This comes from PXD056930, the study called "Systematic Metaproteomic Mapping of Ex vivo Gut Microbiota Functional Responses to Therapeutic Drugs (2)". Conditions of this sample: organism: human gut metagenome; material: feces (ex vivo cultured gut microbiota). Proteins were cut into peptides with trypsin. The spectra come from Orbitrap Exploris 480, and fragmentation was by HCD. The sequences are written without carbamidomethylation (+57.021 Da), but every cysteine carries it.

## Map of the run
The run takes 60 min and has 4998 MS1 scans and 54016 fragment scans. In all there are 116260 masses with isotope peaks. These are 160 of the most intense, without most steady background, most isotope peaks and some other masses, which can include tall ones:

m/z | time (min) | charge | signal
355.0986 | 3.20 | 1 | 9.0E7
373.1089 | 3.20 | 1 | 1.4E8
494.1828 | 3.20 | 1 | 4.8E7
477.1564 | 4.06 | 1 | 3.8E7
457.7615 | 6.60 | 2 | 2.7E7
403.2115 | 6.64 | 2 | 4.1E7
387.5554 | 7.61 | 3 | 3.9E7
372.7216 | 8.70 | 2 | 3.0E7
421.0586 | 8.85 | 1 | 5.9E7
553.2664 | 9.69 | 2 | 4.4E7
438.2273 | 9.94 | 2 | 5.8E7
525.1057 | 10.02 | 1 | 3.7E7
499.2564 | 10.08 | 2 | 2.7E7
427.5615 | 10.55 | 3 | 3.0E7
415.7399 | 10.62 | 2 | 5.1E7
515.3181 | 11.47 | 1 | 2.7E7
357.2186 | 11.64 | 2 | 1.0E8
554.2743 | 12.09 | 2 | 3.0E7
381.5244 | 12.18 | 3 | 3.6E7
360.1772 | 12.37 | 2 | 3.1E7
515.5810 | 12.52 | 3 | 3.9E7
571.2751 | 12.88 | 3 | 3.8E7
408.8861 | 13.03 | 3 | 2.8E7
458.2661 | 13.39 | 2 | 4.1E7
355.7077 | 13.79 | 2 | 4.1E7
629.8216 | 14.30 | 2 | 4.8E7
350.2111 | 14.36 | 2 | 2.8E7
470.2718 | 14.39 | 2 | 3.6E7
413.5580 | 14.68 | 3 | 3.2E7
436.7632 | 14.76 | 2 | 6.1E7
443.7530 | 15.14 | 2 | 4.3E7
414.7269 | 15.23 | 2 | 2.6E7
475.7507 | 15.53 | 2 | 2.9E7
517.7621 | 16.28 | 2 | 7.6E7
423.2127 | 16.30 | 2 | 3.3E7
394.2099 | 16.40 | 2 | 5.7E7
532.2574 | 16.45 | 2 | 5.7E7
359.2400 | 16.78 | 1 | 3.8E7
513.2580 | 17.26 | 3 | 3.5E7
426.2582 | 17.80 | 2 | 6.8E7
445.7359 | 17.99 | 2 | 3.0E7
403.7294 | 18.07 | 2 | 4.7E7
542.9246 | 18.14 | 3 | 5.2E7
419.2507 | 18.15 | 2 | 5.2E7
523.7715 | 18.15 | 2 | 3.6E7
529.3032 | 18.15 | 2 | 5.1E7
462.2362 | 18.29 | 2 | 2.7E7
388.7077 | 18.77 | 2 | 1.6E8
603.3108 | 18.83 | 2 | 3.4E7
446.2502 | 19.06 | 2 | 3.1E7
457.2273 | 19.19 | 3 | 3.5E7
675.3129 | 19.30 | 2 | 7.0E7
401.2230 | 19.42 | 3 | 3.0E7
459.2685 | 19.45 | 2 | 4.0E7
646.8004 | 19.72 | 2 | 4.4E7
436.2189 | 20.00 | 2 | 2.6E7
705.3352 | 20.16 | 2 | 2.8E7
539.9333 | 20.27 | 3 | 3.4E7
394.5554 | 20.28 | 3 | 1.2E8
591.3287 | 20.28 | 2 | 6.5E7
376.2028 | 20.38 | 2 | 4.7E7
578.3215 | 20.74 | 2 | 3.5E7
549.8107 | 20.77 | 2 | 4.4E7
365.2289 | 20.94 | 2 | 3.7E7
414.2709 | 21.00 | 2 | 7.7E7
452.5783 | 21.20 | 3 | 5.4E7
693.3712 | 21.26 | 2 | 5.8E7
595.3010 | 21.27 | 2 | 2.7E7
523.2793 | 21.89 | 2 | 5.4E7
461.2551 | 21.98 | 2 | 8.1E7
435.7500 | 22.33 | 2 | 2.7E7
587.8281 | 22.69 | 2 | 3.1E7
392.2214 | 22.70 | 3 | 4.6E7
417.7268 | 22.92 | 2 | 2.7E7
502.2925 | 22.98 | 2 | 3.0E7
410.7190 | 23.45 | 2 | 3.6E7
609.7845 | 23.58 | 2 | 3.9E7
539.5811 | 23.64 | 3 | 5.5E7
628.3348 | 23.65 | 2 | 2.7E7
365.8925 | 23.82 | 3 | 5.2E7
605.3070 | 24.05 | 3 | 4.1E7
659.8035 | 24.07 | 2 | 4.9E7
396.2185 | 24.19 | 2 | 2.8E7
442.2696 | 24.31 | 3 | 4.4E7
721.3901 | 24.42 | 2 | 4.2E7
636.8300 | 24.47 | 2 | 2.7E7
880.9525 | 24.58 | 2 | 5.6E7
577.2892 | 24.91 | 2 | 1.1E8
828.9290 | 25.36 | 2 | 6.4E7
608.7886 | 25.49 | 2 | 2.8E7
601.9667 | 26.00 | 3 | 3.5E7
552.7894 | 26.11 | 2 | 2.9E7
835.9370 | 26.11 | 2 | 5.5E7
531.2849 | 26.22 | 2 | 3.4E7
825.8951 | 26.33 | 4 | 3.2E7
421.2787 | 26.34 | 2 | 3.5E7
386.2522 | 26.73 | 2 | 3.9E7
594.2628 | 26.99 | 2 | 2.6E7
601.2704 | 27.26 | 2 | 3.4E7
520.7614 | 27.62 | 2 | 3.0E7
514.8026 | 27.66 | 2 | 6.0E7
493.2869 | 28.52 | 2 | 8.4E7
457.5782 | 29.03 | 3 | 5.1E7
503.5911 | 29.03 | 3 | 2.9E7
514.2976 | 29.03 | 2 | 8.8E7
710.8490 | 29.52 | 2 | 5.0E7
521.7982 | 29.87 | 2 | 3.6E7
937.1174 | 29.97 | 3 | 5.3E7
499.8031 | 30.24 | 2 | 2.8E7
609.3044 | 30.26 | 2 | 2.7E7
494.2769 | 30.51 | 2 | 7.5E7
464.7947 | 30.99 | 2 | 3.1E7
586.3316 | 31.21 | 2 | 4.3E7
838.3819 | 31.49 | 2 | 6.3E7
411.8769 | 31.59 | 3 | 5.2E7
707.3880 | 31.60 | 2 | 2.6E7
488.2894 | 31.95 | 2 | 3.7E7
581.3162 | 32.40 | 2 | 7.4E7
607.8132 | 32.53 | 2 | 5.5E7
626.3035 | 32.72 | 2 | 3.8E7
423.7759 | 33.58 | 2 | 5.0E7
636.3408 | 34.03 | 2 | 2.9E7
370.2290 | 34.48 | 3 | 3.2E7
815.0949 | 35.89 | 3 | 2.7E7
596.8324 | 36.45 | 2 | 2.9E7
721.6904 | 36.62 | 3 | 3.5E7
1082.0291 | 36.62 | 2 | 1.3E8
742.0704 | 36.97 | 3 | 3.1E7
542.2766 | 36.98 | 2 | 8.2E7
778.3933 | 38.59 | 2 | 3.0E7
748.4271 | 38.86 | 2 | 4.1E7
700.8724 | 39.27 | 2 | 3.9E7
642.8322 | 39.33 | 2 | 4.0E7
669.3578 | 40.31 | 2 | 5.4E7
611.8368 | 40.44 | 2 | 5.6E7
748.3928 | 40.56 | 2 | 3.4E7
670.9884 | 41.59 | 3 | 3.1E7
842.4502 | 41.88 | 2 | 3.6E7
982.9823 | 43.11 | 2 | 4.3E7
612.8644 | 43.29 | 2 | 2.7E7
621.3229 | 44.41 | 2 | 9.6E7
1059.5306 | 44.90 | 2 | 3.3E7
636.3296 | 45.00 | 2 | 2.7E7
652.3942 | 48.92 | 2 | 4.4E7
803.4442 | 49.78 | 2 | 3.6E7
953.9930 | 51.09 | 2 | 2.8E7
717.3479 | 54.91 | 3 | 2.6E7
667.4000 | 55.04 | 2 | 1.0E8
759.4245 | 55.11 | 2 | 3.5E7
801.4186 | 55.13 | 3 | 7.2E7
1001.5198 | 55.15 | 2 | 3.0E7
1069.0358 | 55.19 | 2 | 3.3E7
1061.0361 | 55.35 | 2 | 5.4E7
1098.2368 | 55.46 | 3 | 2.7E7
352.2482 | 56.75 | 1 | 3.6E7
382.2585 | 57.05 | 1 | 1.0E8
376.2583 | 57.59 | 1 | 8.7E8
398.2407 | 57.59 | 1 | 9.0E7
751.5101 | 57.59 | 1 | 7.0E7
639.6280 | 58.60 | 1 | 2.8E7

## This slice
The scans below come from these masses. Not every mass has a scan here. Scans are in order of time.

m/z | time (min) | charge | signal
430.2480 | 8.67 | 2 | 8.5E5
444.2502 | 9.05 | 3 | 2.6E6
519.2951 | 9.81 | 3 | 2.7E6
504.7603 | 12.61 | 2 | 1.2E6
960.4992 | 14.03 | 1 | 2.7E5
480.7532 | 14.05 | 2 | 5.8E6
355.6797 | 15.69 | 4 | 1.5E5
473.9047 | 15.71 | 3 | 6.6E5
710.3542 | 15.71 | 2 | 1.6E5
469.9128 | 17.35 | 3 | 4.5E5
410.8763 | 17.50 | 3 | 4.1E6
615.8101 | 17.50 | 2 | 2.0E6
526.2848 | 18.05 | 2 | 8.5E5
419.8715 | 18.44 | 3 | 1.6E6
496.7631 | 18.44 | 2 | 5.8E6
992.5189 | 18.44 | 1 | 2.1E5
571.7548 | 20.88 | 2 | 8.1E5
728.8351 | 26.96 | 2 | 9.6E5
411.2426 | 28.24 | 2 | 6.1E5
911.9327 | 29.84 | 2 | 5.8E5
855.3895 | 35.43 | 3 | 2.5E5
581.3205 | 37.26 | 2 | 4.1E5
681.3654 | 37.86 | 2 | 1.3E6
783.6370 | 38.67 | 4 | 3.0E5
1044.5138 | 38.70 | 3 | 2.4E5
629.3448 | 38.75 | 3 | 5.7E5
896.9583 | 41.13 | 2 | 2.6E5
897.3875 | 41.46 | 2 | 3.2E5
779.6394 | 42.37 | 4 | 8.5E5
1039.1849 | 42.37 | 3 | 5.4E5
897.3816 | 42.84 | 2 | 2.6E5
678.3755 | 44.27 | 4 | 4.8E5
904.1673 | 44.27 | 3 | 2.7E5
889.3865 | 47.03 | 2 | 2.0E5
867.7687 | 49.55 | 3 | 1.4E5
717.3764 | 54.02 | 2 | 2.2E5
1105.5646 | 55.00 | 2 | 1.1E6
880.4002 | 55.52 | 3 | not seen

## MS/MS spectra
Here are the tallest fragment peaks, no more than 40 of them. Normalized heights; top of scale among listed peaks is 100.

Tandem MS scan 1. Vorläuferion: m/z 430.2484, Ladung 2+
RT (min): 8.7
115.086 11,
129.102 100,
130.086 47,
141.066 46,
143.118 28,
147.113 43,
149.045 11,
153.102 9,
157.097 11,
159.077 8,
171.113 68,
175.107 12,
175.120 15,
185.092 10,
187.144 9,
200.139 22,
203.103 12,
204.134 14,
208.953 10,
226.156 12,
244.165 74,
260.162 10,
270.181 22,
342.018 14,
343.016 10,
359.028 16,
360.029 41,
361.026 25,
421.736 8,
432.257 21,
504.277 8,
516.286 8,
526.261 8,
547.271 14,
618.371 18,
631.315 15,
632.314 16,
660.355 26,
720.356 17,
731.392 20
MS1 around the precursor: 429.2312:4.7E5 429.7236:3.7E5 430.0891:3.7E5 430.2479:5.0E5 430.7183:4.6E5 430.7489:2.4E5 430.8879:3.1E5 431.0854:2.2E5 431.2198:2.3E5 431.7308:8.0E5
Assignment: KALEAAEK 80%
Annotation:
y1-H2O 129.102
y1-NH3 130.086
y1 147.113
b2 200.139
prec-NH3²⁺ 421.736
y5 547.271
y6 660.355
y7 731.392

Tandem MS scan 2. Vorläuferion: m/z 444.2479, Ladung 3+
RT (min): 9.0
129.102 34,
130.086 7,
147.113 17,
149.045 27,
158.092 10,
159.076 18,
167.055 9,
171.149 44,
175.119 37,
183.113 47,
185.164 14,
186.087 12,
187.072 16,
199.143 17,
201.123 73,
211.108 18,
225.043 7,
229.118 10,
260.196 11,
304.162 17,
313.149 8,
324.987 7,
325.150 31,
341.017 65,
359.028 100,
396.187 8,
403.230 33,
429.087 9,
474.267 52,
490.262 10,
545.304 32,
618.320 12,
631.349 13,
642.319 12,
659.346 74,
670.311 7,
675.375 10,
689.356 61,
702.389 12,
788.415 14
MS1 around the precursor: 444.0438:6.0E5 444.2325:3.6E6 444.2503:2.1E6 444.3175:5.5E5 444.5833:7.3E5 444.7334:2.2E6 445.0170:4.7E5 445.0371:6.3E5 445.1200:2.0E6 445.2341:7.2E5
Assignment: KKDGDLSIAVER 85%
Annotation:
b2²⁺ 129.102
y1-NH3 158.092
y1 175.119
y2 304.162
y3 403.230
y4 474.267

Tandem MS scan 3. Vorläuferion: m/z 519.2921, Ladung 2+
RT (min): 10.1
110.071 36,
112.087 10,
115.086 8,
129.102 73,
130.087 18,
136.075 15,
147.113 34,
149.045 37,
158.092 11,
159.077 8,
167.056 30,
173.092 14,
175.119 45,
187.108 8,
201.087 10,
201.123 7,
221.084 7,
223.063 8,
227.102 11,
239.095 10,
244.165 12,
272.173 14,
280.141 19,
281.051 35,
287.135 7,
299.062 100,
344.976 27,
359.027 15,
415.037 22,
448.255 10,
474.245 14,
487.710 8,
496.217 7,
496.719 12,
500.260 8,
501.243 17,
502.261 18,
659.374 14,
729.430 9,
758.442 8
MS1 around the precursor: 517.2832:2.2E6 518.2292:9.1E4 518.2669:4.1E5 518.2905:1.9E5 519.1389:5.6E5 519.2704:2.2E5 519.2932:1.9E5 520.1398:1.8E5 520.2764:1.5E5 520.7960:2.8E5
Assignment: AAHVVIDNAK 90%
Annotation:
H immonium 110.071
a2 115.086
y1-H2O 129.102
y1-NH3 130.087
y1 147.113
y2-NH3 201.123
b3 280.141
y8²⁺ 448.255
y6 659.374
y7 758.442

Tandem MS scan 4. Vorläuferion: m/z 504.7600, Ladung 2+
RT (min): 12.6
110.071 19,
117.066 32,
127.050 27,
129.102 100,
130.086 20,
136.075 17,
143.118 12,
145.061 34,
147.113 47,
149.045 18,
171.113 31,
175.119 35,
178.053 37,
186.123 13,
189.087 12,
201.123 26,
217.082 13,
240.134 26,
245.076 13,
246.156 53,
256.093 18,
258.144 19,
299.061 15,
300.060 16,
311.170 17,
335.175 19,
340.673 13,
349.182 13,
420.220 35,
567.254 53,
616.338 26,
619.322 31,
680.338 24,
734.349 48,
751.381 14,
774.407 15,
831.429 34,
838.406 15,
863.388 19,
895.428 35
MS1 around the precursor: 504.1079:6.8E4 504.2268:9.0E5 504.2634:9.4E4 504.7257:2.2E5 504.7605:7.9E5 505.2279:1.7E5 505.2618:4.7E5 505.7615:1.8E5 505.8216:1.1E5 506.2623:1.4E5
Assignment: LGSAIM[Oxidation]ASSR 99%
Annotation:
a2 143.118
b2 171.113
y1 175.119
b3-H2O 240.134
b3 258.144
b4-H2O 311.170
y6²⁺ 340.673
y3 349.182
y4 420.220
y5 567.254
y6-CH4SO 616.338
y6 680.338
y7-NH3 734.349
y7 751.381
y8-CH4SO 774.407
y9-CH4SO 831.429
y8 838.406
y9 895.428

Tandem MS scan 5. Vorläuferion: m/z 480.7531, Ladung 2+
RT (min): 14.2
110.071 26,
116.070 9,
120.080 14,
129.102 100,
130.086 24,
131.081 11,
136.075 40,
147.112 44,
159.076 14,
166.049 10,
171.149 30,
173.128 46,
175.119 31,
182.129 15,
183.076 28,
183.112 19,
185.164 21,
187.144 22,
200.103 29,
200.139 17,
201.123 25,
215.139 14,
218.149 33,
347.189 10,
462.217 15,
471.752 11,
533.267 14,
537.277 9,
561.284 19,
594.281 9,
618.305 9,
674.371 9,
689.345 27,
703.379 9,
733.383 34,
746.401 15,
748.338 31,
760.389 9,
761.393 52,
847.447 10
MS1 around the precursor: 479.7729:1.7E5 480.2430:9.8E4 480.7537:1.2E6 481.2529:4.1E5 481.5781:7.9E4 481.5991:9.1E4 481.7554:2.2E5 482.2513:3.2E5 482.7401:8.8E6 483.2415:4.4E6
Assignment: AQSIVDEAK 99%
Annotation:
y1-H2O 129.102
y1-NH3 130.086
y1 147.112
b2-NH3 183.076
b2 200.103
y2-H2O 200.139
y2-NH3 201.123
y2 218.149
y3 347.189
y4 462.217
prec-H2O²⁺ 471.752
y5 561.284
y6 674.371
y7 761.393

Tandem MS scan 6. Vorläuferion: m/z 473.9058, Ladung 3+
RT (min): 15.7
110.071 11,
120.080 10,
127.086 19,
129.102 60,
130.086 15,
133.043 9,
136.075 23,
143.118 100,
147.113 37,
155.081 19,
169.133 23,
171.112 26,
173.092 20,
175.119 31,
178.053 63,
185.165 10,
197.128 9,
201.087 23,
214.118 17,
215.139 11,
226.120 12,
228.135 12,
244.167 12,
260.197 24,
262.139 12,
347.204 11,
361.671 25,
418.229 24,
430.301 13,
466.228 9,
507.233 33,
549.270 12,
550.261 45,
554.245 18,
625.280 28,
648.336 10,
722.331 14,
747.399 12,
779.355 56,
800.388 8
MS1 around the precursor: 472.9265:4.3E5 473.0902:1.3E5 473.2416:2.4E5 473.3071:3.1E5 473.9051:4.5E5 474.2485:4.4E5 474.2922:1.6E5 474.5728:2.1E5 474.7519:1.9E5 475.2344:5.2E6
Assignment: KDRVDDALCATR 90%
Annotation:
C(cam) immonium 133.043
y1 175.119
b2-H2O 226.120
y3 347.204
y4 507.233
b7 800.388

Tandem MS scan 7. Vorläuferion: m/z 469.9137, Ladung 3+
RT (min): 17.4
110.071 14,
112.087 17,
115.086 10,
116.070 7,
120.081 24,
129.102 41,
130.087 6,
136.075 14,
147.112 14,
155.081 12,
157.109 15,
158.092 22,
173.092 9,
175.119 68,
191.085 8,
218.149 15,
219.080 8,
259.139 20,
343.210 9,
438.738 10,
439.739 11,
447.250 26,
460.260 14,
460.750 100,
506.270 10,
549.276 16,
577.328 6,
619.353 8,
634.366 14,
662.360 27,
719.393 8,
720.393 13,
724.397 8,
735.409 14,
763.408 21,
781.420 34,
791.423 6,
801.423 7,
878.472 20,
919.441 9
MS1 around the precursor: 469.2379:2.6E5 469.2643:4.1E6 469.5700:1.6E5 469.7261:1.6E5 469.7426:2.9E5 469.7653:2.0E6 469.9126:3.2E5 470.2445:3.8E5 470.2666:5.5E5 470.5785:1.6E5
Assignment: no confident match

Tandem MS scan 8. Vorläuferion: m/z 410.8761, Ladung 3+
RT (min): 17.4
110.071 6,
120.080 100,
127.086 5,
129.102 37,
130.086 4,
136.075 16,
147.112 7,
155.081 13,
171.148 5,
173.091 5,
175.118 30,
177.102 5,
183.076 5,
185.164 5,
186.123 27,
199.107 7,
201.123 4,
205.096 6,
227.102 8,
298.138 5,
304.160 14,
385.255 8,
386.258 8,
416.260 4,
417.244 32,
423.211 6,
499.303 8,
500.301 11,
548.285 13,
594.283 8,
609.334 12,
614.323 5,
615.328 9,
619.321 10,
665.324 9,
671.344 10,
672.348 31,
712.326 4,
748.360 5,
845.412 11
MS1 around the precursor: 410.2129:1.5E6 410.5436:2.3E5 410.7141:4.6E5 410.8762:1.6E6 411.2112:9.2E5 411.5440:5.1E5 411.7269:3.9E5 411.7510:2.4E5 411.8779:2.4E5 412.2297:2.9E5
Assignment: EAGKPEAMLER 99%
Annotation:
a2 173.091
y1 175.118
b2-H2O 183.076
b6-NH3²⁺ 298.138
y2 304.160
y3 417.244
y7²⁺ 423.211
y4 548.285
b6-H2O 594.283
y5 619.321
b7-H2O 665.324
y6 748.360
y7 845.412

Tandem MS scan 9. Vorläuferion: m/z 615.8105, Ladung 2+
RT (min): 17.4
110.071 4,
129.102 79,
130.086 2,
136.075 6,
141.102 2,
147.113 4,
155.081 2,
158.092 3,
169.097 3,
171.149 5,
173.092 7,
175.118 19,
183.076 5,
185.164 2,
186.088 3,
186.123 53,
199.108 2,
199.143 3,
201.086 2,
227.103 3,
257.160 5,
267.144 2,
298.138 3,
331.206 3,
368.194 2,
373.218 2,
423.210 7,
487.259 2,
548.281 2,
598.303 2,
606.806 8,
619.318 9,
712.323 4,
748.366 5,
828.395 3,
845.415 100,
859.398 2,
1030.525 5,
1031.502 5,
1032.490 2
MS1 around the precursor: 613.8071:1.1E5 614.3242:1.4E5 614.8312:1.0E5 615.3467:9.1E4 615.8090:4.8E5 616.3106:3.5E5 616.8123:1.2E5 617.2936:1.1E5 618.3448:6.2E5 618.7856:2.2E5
Same neutral mass as scan 8, in a different charge state and at about the same time. Shared peaks include that scan's y1, y4, y5, y6, y7 and y7²⁺.
Assignment: EAGKPEAMLER 99%
Annotation:
y1-NH3 158.092
a2 173.092
y1 175.118
b2-H2O 183.076
int GK 186.123
int PE-CO 199.108
b2 201.086
int PE 227.103
int AGK 257.160
b6-NH3²⁺ 298.138
b4-H2O 368.194
y7²⁺ 423.210
y8²⁺ 487.259
y4 548.281
prec-H2O²⁺ 606.806
y5 619.318
y6 748.366
y7-NH3 828.395
y7 845.415
y9 1030.525

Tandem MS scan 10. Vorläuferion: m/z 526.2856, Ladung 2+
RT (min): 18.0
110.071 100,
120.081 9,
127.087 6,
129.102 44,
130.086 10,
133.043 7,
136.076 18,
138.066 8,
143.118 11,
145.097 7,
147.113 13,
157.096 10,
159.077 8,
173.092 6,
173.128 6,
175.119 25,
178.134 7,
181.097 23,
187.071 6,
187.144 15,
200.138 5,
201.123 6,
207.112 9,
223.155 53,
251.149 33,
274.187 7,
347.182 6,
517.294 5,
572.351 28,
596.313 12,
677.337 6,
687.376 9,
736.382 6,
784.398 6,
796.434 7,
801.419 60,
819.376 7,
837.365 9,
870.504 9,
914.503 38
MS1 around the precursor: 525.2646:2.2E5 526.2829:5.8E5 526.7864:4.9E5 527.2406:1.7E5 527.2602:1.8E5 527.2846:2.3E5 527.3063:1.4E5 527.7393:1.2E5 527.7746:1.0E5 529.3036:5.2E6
Assignment: HLNDGVAGLR 99%
Annotation:
H immonium 110.071
int GV-CO 129.102
int GV 157.096
y1 175.119
a2 223.155
b2 251.149
b3-H2O 347.182
y6 572.351
y7 687.376
y8-NH3 784.398
y8 801.419
y9 914.503

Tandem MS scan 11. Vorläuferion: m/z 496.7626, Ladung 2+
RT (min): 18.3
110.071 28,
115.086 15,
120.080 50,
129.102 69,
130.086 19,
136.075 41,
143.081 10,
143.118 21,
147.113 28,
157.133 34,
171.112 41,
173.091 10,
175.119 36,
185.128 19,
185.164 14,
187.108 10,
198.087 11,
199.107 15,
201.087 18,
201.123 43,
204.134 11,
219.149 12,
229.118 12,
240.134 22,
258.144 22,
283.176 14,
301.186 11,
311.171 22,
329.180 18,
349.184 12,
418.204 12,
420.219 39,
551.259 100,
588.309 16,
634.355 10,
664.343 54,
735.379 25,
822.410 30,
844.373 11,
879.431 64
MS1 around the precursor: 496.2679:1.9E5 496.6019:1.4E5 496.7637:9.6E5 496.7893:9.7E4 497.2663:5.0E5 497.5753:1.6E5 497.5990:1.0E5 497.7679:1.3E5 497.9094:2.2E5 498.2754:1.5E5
Against scan 4, this peptide measures about 15.99 Da lighter. Shared peaks include scan 4's b2, b3, y1, y3 and y4. Moved by the same mass: scan 4's y5 to 551.259, y6 to 664.343, y7 to 735.379, y8 to 822.410, y9 to 879.431.
Assignment: LGSAIMASSR 99%
Annotation:
a2 143.118
int AI-CO 157.133
b2 171.112
y1 175.119
int AI 185.128
b3-H2O 240.134
b3 258.144
a4 301.186
b4-H2O 311.171
b4 329.180
y3 349.184
y4 420.219
y5 551.259
y6 664.343
y7 735.379
y8 822.410
y9 879.431

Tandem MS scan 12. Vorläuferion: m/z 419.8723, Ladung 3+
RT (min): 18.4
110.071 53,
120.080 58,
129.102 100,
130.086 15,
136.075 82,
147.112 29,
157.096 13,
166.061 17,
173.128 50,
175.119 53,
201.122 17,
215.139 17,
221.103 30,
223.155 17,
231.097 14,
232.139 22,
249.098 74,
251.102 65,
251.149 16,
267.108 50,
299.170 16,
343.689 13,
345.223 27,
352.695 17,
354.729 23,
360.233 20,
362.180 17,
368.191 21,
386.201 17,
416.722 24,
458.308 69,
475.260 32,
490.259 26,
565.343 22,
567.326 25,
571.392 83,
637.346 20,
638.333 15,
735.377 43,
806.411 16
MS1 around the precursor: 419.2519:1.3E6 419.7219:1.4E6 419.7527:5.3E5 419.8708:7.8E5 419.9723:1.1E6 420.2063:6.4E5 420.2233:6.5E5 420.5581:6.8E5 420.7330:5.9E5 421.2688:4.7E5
Assignment: DYFGAHTYKR 99%
Annotation:
H immonium 110.071
F immonium 120.080
Y immonium 136.075
y1 175.119
a2 251.102
y5-H2O²⁺ 343.689
y5²⁺ 352.695
y7²⁺ 416.722
y8²⁺ 490.259
y4 567.326

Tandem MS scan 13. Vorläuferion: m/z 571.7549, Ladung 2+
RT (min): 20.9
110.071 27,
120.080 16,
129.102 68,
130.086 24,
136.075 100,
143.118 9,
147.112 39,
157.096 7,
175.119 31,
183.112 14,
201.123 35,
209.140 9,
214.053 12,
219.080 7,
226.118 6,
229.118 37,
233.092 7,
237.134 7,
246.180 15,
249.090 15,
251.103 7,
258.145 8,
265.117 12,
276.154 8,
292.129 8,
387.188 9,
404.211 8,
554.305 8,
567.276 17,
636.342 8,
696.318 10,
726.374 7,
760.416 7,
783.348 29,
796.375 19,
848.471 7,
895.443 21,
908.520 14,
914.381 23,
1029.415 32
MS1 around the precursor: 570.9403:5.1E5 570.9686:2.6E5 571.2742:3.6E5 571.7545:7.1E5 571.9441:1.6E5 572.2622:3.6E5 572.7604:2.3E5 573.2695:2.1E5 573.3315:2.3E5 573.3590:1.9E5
Assignment: IDMSEYQEK 99%
Annotation:
y1-H2O 129.102
y1-NH3 130.086
Y immonium 136.075
y1 147.112
a2 201.123
int MS 219.080
b2 229.118
y2-H2O 258.145
y2 276.154
int YQ 292.129
y3-NH3 387.188
y3 404.211
y4 567.276
y5 696.318
y6 783.348
y7 914.381
y8 1029.415

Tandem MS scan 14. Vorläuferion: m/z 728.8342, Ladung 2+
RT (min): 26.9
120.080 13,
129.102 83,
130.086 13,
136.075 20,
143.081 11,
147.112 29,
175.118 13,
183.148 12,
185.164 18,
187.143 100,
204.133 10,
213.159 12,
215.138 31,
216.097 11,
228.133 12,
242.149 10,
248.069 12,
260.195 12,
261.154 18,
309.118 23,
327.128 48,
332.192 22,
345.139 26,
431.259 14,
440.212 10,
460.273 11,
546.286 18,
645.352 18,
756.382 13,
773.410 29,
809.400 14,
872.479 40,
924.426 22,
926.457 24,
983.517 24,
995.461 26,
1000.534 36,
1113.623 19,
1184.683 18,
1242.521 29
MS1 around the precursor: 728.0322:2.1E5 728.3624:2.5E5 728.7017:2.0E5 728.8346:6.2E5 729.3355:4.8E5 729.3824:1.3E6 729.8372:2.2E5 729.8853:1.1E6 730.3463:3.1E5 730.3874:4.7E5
Assignment: TLSCADAYDAELK 99%
Annotation:
y1-H2O 129.102
y1-NH3 130.086
Y immonium 136.075
y1 147.112
a2 187.143
b2 215.138
y2 260.195
y4 460.273
y7 809.400
y8 924.426
y9 995.461
y11 1242.521

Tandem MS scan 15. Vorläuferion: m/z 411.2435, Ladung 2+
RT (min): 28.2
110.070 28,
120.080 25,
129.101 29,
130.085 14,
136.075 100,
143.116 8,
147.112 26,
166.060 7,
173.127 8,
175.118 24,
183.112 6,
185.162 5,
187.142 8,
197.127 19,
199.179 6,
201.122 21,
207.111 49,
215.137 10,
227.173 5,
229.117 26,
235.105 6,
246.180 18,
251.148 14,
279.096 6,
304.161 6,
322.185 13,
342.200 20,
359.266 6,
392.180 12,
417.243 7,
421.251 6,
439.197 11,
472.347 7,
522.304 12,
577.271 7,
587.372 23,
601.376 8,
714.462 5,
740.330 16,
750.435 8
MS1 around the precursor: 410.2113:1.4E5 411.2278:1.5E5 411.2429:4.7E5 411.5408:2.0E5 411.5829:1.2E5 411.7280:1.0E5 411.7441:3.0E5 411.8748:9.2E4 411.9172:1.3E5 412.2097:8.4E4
Assignment: AYDLLVK 95%
Annotation:
y1-H2O 129.101
y1-NH3 130.085
Y immonium 136.075
y1 147.112
int LL-CO 199.179
int DL-CO 201.122
a2 207.111
int LL 227.173
int DL 229.117
b2 235.105
y2 246.180
int YD 279.096
int DLL 342.200
y3 359.266
int YDL 392.180
y4 472.347
y5 587.372
y6 750.435

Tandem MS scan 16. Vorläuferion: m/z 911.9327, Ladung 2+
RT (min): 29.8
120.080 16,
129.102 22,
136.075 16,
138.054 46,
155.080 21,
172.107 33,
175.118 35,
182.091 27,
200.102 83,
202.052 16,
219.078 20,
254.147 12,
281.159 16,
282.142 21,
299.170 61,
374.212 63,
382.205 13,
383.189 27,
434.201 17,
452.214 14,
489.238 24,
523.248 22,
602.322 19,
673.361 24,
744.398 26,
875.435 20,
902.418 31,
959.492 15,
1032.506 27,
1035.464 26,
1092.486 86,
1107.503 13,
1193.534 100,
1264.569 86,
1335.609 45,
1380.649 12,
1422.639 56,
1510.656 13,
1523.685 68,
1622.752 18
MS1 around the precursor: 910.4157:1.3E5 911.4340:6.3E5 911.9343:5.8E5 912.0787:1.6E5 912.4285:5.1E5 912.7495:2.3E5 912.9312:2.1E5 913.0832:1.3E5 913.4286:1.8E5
Assignment: QAITSAGTGCMAALDAQR selected as M+1 90%
Annotation:
a2 172.107
y1 175.118
b2-H2O 182.091
b2 200.102
y3 374.212
y4 489.238
y5 602.322
y6 673.361
y7 744.398
y8 875.435
prec-H2O²⁺ 902.418
y9 1035.464
y10 1092.486
y11 1193.534
y16 1622.752

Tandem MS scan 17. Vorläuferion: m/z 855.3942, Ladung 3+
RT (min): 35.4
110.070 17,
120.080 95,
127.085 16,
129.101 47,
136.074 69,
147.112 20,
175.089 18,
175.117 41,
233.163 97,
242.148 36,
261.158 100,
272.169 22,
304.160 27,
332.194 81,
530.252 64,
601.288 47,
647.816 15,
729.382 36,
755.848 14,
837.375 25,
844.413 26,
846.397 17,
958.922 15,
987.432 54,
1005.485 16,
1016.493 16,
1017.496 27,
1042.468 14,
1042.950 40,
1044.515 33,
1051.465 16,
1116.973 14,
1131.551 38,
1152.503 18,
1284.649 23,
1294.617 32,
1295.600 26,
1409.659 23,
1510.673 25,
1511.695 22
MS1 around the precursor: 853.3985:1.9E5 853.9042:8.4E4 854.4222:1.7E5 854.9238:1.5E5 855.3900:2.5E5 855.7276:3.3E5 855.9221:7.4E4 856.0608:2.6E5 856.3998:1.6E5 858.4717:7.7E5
Assignment: unknown

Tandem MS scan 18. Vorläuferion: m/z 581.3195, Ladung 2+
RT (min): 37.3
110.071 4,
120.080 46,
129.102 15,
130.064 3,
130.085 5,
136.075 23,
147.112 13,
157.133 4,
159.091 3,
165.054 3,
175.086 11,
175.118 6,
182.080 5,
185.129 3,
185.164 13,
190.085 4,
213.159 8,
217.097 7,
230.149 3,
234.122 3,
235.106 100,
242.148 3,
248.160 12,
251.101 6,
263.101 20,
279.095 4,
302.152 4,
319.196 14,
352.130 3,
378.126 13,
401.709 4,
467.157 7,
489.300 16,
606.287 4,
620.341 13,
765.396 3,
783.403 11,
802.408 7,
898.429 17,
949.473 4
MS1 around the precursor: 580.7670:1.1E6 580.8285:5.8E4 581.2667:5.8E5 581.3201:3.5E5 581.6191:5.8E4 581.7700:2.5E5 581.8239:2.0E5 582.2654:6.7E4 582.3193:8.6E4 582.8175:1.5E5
Assignment: VIFPVGEICK 90%
Annotation:
F immonium 120.080
y1-H2O 129.102
y1-NH3 130.085
y1 147.112
a2 185.164
b2 213.159
y7²⁺ 401.709
y5 606.287
y7 802.408
y8 949.473
Another precursor seems to contribute: DFDYMGLATK, 2+, precursor 580.77. Ions: y2 248.160, b2 263.101, y3 319.196, b3 378.126, y5 489.300, y6 620.341, y7 783.403, y8 898.429

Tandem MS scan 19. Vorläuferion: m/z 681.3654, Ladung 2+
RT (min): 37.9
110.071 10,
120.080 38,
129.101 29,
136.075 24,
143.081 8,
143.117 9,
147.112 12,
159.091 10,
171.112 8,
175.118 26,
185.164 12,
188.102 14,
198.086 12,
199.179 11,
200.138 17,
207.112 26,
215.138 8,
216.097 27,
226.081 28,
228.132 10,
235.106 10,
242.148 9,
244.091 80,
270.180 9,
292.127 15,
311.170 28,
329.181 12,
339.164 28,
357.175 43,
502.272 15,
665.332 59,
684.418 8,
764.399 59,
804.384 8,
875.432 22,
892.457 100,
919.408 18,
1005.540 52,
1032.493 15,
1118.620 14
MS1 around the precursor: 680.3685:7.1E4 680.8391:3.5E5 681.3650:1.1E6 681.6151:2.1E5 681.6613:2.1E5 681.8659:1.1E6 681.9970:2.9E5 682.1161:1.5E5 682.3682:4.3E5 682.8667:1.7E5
Assignment: ENLLQVYQQAR 99%
Annotation:
Y immonium 136.075
y1 175.118
int NL-CO 200.138
a2 216.097
b2-H2O 226.081
int NL 228.132
int LQ 242.148
b2 244.091
int YQ 292.127
a3 329.181
b3-H2O 339.164
b3 357.175
y4 502.272
y5 665.332
y6 764.399
y7-NH3 875.432
y7 892.457
y8 1005.540
y9 1118.620

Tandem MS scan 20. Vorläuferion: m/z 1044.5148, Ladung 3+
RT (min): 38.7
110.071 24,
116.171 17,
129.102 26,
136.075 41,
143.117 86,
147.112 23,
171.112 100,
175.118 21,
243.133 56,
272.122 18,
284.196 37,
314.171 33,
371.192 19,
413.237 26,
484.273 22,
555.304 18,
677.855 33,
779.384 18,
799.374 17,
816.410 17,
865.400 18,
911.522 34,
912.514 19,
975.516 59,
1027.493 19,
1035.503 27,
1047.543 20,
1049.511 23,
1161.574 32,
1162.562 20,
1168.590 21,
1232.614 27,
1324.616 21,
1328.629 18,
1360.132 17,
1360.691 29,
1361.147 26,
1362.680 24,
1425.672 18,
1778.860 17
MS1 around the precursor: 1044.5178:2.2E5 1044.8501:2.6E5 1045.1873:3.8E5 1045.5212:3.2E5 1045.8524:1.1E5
Assignment: AVIEAAEDVHPLNFTYEADAPVM[Oxidation]EKVEK 90%
Annotation:
H immonium 110.071
y1-H2O 129.102
Y immonium 136.075
a2 143.117
y1 147.112
b2 171.112
int IE 243.133
int EAA 272.122
b3 284.196
int IEA 314.171
b4 413.237
b5 484.273
b6 555.304
y6 779.384
b8 799.374
y8 975.516
b10 1035.503
y10 1161.574
y11 1232.614
y23²⁺ 1324.616
y24²⁺ 1360.132

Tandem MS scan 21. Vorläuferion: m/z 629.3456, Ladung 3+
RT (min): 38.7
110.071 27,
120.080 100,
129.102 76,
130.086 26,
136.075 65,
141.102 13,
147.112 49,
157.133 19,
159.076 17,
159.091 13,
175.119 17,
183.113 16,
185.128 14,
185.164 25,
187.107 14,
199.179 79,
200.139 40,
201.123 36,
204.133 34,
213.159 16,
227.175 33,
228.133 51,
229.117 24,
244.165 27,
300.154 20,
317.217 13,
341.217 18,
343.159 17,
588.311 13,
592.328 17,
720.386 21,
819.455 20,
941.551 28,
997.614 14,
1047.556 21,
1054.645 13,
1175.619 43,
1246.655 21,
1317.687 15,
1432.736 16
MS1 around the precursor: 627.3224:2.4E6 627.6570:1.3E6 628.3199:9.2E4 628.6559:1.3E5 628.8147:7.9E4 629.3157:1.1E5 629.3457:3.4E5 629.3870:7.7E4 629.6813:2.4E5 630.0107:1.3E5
Assignment: ILNLDAAGADLVQTSEKK 99%
Annotation:
y1-H2O 129.102
y1-NH3 130.086
y1 147.112
a2 199.179
b2 227.175
int LDA 300.154
b3 341.217
int NLD 343.159
y11²⁺ 588.311
y5 592.328
y6 720.386
y7 819.455
y9 1047.556
y11 1175.619
y12 1246.655
y13 1317.687
y14 1432.736

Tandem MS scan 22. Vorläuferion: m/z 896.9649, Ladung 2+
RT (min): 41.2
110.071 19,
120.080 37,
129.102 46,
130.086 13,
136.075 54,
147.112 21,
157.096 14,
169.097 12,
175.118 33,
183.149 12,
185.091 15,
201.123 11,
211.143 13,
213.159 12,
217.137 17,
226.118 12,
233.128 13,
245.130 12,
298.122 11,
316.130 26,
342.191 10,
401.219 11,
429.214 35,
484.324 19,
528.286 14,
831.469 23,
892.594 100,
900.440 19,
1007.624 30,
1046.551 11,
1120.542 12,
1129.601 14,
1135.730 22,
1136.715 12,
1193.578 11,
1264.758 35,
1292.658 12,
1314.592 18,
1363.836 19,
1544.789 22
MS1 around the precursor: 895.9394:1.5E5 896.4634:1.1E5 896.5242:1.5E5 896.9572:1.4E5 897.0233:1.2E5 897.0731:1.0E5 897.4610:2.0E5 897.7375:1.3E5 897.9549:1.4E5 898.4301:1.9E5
Assignment: MLQQVM[Oxidation]TNPGEIIFR 90%
Annotation:
F immonium 120.080
y1 175.118
a2 217.137
b2 245.130
y7 831.469
y9 1046.551
y10 1193.578
y11 1292.658

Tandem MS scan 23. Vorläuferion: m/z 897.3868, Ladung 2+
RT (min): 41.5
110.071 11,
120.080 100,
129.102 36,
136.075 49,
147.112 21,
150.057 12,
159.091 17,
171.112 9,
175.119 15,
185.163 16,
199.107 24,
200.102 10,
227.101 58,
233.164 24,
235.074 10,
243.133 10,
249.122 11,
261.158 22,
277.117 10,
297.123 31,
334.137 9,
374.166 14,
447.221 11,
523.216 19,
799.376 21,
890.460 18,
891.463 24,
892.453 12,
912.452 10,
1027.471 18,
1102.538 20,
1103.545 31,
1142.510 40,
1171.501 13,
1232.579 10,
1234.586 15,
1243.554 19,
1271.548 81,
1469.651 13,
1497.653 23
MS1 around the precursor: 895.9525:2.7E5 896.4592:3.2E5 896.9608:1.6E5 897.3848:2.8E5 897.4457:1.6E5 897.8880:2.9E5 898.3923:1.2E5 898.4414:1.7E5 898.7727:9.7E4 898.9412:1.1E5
Assignment: MGFTSVM[Oxidation]MDGSLMADGK 35%; else MGFTSVMM[Oxidation]DGSLMADGK 20%; else MGFTSVMMDGSLM[Oxidation]ADGK 5%
The fragments leave the site open.
Annotation for the leading candidate:
F immonium 120.080
y1-H2O 129.102
y1 147.112
y11 1171.501

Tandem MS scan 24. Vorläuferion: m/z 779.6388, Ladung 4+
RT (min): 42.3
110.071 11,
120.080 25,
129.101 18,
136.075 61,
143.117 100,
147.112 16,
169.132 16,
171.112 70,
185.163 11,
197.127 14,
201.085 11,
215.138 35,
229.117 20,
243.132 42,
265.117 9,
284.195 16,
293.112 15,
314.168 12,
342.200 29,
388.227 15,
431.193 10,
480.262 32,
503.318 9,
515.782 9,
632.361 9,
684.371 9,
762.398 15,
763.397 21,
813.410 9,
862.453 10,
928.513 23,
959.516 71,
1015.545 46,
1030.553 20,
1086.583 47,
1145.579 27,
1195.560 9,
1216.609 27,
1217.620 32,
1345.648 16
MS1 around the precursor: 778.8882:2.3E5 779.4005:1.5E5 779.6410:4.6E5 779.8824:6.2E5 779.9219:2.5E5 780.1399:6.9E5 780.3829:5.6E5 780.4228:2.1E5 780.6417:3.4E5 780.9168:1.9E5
Relative to scan 20, this peptide measures about 16.00 Da lighter. The peaks in common include that scan's b2, b3 and y1. Shifted by that mass: scan 20's y6 to 763.397, y8 to 959.516, y10 to 1145.579, y11 to 1216.609.
Assignment: AVIEAAEDVHPLNFTYEADAPVMEKVEK 90%
Annotation:
H immonium 110.071
F immonium 120.080
y1-H2O 129.101
Y immonium 136.075
a2 143.117
y1 147.112
int PV-CO 169.132
b2 171.112
int PV 197.127
int EA 201.085
int IE-CO 215.138
int IE 243.132
int TY 265.117
b3 284.195
int YE 293.112
int IEA 314.168
y8²⁺ 480.262
y4 503.318
y9²⁺ 515.782
y5 632.361
int PVMEKV 684.371
y6 763.397
y8 959.516
y9 1030.553
y10 1145.579
y11 1216.609
y12 1345.648
Another precursor seems to contribute: IDLMASGQELIVNR, 2+, precursor 779.92. Ions: b2 229.117, b3 342.200, y3 388.227, y8 928.513, y9 1015.545, y10 1086.583, y11 1217.620

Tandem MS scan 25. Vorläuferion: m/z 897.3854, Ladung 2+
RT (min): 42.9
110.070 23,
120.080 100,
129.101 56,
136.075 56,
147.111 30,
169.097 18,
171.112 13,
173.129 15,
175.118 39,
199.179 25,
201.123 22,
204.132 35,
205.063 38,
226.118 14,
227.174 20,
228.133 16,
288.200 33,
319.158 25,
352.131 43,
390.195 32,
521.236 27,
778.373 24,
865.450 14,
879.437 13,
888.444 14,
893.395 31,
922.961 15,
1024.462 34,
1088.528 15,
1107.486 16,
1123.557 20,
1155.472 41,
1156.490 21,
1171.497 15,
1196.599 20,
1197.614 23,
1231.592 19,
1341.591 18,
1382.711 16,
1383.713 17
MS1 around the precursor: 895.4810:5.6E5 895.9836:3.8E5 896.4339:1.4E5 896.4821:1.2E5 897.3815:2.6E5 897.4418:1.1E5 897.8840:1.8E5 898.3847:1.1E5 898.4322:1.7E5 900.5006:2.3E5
Assignment: M[Oxidation]GFTSVMMDGSLMADGK 99%
Annotation:
F immonium 120.080
y1-H2O 129.101
y1 147.111
int SL-CO 173.129
int SL 201.123
y2 204.132
b2 205.063
y3 319.158
b3 352.131
y4 390.195
y5 521.236
y8 778.373
y9 893.395
y11 1155.472
y13 1341.591

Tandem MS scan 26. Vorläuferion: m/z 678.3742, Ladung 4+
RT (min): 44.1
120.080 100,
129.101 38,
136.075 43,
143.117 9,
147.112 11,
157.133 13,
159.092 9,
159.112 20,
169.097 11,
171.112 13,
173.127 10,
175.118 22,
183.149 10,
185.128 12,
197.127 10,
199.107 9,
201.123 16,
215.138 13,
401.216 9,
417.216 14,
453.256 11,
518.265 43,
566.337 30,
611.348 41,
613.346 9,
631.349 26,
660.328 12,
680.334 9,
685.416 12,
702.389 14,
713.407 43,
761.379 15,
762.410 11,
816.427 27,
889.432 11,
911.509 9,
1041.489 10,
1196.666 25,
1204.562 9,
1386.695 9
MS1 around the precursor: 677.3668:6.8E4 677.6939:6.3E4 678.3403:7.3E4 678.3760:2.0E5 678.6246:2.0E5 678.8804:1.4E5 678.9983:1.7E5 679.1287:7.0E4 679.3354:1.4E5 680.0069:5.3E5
Assignment: RPAQLFPTFEAQKPALVNALTNQR 99%
Annotation:
F immonium 120.080
int AL-CO 157.133
int PA 169.097
int PT-CO 171.112
y1 175.118
int AL 185.128
int LT-H2O 197.127
int PT 199.107
int LT 215.138
y3 417.216
b4 453.256
y4 518.265
b5 566.337
y5 631.349
a6 685.416
y6 702.389
b6 713.407
y7 816.427
b8 911.509
y11 1196.666
b12 1386.695

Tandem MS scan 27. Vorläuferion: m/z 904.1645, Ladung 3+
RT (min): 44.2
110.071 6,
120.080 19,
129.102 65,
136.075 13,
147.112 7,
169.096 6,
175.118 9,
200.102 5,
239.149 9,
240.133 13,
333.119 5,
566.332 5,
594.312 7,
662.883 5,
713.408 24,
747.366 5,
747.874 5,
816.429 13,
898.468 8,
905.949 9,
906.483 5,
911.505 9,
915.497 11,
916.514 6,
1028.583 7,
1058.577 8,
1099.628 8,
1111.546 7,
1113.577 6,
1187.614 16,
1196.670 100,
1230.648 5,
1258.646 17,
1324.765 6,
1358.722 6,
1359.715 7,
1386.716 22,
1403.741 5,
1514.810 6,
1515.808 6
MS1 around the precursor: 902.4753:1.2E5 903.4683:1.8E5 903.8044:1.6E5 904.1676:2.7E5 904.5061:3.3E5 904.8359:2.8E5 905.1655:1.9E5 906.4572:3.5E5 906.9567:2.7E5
The same neutral mass as scan 26, at another charge and at about the same time. The peaks in common include scan 26's b5, b6, b8, b12, y1, y7 and y11.
Assignment: RPAQLFPTFEAQKPALVNALTNQR 99%
Annotation:
F immonium 120.080
int PA 169.096
y1 175.118
int AQ 200.102
b5 566.332
b10²⁺ 594.312
y12²⁺ 662.883
b6 713.408
y7 816.429
y8-NH3 898.468
b8 911.505
y8 915.497
y9 1028.583
b9 1058.577
y10 1099.628
b10 1187.614
y11 1196.670
b11 1258.646
y12 1324.765
a12 1358.722
a12 iso1 1359.715
b12 1386.716
b13 1514.810
b13 iso1 1515.808

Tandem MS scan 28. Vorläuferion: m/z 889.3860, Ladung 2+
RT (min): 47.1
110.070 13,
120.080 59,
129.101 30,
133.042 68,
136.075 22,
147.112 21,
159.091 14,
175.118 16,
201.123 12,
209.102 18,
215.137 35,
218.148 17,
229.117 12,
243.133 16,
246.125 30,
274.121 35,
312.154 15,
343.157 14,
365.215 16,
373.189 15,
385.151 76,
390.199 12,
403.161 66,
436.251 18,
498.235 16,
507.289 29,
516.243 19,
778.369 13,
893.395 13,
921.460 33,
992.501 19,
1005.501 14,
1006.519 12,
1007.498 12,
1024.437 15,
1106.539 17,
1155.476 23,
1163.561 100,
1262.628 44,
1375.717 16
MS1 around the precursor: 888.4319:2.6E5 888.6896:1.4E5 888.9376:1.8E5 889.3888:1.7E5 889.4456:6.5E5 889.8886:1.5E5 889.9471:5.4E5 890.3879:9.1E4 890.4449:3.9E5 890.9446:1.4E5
Against scan 25, the neutral mass is about 16.00 Da lighter. Shared peaks include that scan's y1, y4, y8, y9 and y11.
Assignment: MGFTSVMMDGSLMADGK 90%
Annotation:
F immonium 120.080
y1-H2O 129.101
y1 147.112
y4 390.199
y8 778.369
y9 893.395
y10 1024.437
y11 1155.476
Another precursor seems to contribute: EICLVGNAGDEIAAFAK, 2+, precursor 889.45. Ions: y2 218.148, b2 243.133, y3 365.215, b3 403.161, y4 436.251, y5 507.289, b4 516.243, y9 921.460, y10 992.501, y11 1106.539, y12 1163.561, y13 1262.628, y14 1375.717

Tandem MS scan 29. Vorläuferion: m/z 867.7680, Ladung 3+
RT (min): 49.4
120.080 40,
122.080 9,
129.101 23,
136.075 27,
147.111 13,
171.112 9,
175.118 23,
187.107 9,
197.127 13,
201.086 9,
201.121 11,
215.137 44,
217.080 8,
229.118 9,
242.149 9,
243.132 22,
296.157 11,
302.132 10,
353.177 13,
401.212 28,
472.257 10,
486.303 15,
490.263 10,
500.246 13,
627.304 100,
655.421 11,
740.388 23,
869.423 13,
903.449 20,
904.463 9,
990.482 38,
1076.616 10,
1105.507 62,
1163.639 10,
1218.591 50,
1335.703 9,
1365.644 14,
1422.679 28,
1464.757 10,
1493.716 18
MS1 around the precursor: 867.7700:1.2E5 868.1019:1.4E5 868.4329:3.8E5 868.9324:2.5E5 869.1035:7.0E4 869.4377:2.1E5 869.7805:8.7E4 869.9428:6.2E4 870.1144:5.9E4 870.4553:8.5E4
Assignment: VSDAEIDFM[Oxidation]IETASGYLEKPITR 90%
Annotation:
F immonium 120.080
Y immonium 136.075
y1 175.118
b2 187.107
b3 302.132
y4 486.303
y9 1076.616
y10 1163.639
y12 1335.703
y13 1464.757

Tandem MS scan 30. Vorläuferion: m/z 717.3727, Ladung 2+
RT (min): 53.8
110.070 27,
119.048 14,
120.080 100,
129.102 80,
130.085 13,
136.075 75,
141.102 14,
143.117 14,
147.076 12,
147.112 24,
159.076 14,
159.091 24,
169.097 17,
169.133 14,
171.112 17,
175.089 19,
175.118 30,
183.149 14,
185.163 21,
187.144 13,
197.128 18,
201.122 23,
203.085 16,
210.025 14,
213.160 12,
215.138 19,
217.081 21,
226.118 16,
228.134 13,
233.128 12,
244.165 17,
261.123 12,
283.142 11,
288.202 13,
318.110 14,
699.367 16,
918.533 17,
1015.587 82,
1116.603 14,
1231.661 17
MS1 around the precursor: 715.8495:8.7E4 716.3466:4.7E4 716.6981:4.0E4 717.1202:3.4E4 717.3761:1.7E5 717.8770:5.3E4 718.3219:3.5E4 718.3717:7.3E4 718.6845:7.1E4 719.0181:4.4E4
Assignment: MADTPAEVIAFLR 99%
Annotation:
F immonium 120.080
a2 175.089
y1 175.118
b2 203.085
y2 288.202
b3 318.110
y8 918.533
y9 1015.587
y11 1231.661

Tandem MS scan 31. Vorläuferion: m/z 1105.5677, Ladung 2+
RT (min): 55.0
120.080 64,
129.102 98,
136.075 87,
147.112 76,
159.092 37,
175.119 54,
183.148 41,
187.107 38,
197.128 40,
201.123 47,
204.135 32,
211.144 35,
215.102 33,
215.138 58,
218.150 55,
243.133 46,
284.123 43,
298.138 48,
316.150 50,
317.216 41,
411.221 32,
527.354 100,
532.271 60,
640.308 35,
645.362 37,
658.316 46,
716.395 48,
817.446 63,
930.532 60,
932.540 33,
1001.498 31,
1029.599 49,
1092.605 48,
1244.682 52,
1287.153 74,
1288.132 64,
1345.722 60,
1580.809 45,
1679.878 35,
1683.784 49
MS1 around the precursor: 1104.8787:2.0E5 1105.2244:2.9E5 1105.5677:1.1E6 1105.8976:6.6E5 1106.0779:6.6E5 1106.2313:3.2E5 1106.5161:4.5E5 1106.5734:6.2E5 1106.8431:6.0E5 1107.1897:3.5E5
Assignment: DVTIEEFNAVAHELDPIVAK 90%
Annotation:
F immonium 120.080
y1-H2O 129.102
y1 147.112
a2 187.107
y2-NH3 201.123
b2 215.102
y2 218.150
b3-H2O 298.138
b3 316.150
y3 317.216
b4-H2O 411.221
y5 527.354
y10 1092.605
b15 1683.784

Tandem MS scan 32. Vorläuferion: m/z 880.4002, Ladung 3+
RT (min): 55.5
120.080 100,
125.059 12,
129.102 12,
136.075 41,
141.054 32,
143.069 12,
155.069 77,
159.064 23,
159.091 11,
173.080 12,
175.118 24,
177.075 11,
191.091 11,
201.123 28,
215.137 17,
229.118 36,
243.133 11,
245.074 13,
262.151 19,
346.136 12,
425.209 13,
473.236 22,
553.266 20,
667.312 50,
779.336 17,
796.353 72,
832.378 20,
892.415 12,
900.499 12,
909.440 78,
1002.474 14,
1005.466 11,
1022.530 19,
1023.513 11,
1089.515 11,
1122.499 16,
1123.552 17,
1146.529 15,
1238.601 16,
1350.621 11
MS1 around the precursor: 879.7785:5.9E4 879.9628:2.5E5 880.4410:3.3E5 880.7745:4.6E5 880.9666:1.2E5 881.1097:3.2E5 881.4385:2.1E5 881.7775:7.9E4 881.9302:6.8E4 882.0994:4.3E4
Assignment: FSSLDQTVDEMFDTLLENGAYSR selected as M+1 85%; else FSSLDQ[Deamidated]TVDEMFDTLLENGAYSR 15%
Either deamidation, or the instrument picked a heavier isotope.
Annotation for the leading candidate:
F immonium 120.080
Y immonium 136.075
y1 175.118
int SL 201.123
int TL 215.137
int LD 229.118
int LE 243.133
int DE 245.074
y2 262.151
y3 425.209
y5 553.266
y6 667.312
y7-NH3 779.336
y7 796.353
y8-NH3 892.415
y8 909.440
y9 1022.530
b10 1122.499
y10 1123.552
y11 1238.601

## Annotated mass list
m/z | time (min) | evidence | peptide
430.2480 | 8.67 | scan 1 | KALEAAEK (uncertain)
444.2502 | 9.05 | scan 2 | KKDGDLSIAVER
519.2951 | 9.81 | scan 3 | AAHVVIDNAK
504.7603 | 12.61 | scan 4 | LGSAIM[Oxidation]ASSR
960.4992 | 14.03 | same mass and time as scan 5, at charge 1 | AQSIVDEAK
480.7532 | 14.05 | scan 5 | AQSIVDEAK
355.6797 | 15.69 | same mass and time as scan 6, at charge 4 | KDRVDDALCATR
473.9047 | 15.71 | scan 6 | KDRVDDALCATR
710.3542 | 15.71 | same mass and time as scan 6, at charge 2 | KDRVDDALCATR
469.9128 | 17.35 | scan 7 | unlabelled
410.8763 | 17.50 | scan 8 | EAGKPEAMLER
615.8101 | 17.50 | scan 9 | EAGKPEAMLER
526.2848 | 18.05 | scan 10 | HLNDGVAGLR
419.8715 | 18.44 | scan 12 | DYFGAHTYKR
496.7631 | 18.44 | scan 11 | LGSAIMASSR
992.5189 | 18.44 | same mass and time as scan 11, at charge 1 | LGSAIMASSR
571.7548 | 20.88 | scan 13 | IDMSEYQEK
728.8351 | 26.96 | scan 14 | TLSCADAYDAELK
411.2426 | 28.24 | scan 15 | AYDLLVK
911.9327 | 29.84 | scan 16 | QAITSAGTGCMAALDAQR selected as M+1
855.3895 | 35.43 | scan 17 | unlabelled
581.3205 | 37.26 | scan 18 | VIFPVGEICK
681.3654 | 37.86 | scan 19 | ENLLQVYQQAR
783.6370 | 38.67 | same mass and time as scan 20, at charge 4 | AVIEAAEDVHPLNFTYEADAPVM[Oxidation]EKVEK
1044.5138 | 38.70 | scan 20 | AVIEAAEDVHPLNFTYEADAPVM[Oxidation]EKVEK
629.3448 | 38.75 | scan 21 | ILNLDAAGADLVQTSEKK
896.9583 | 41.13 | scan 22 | MLQQVM[Oxidation]TNPGEIIFR
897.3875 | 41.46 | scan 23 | MGFTSVM[Oxidation]MDGSLMADGK (only a guess)
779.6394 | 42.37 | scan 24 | AVIEAAEDVHPLNFTYEADAPVMEKVEK
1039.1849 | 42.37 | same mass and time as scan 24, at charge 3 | AVIEAAEDVHPLNFTYEADAPVMEKVEK
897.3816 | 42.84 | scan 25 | M[Oxidation]GFTSVMMDGSLMADGK
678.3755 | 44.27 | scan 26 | RPAQLFPTFEAQKPALVNALTNQR
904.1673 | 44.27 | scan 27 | RPAQLFPTFEAQKPALVNALTNQR
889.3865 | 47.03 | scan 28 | MGFTSVMMDGSLMADGK
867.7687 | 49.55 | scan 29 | VSDAEIDFM[Oxidation]IETASGYLEKPITR
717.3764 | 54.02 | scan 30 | MADTPAEVIAFLR
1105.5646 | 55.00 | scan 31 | DVTIEEFNAVAHELDPIVAK
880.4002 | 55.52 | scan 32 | FSSLDQTVDEMFDTLLENGAYSR selected as M+1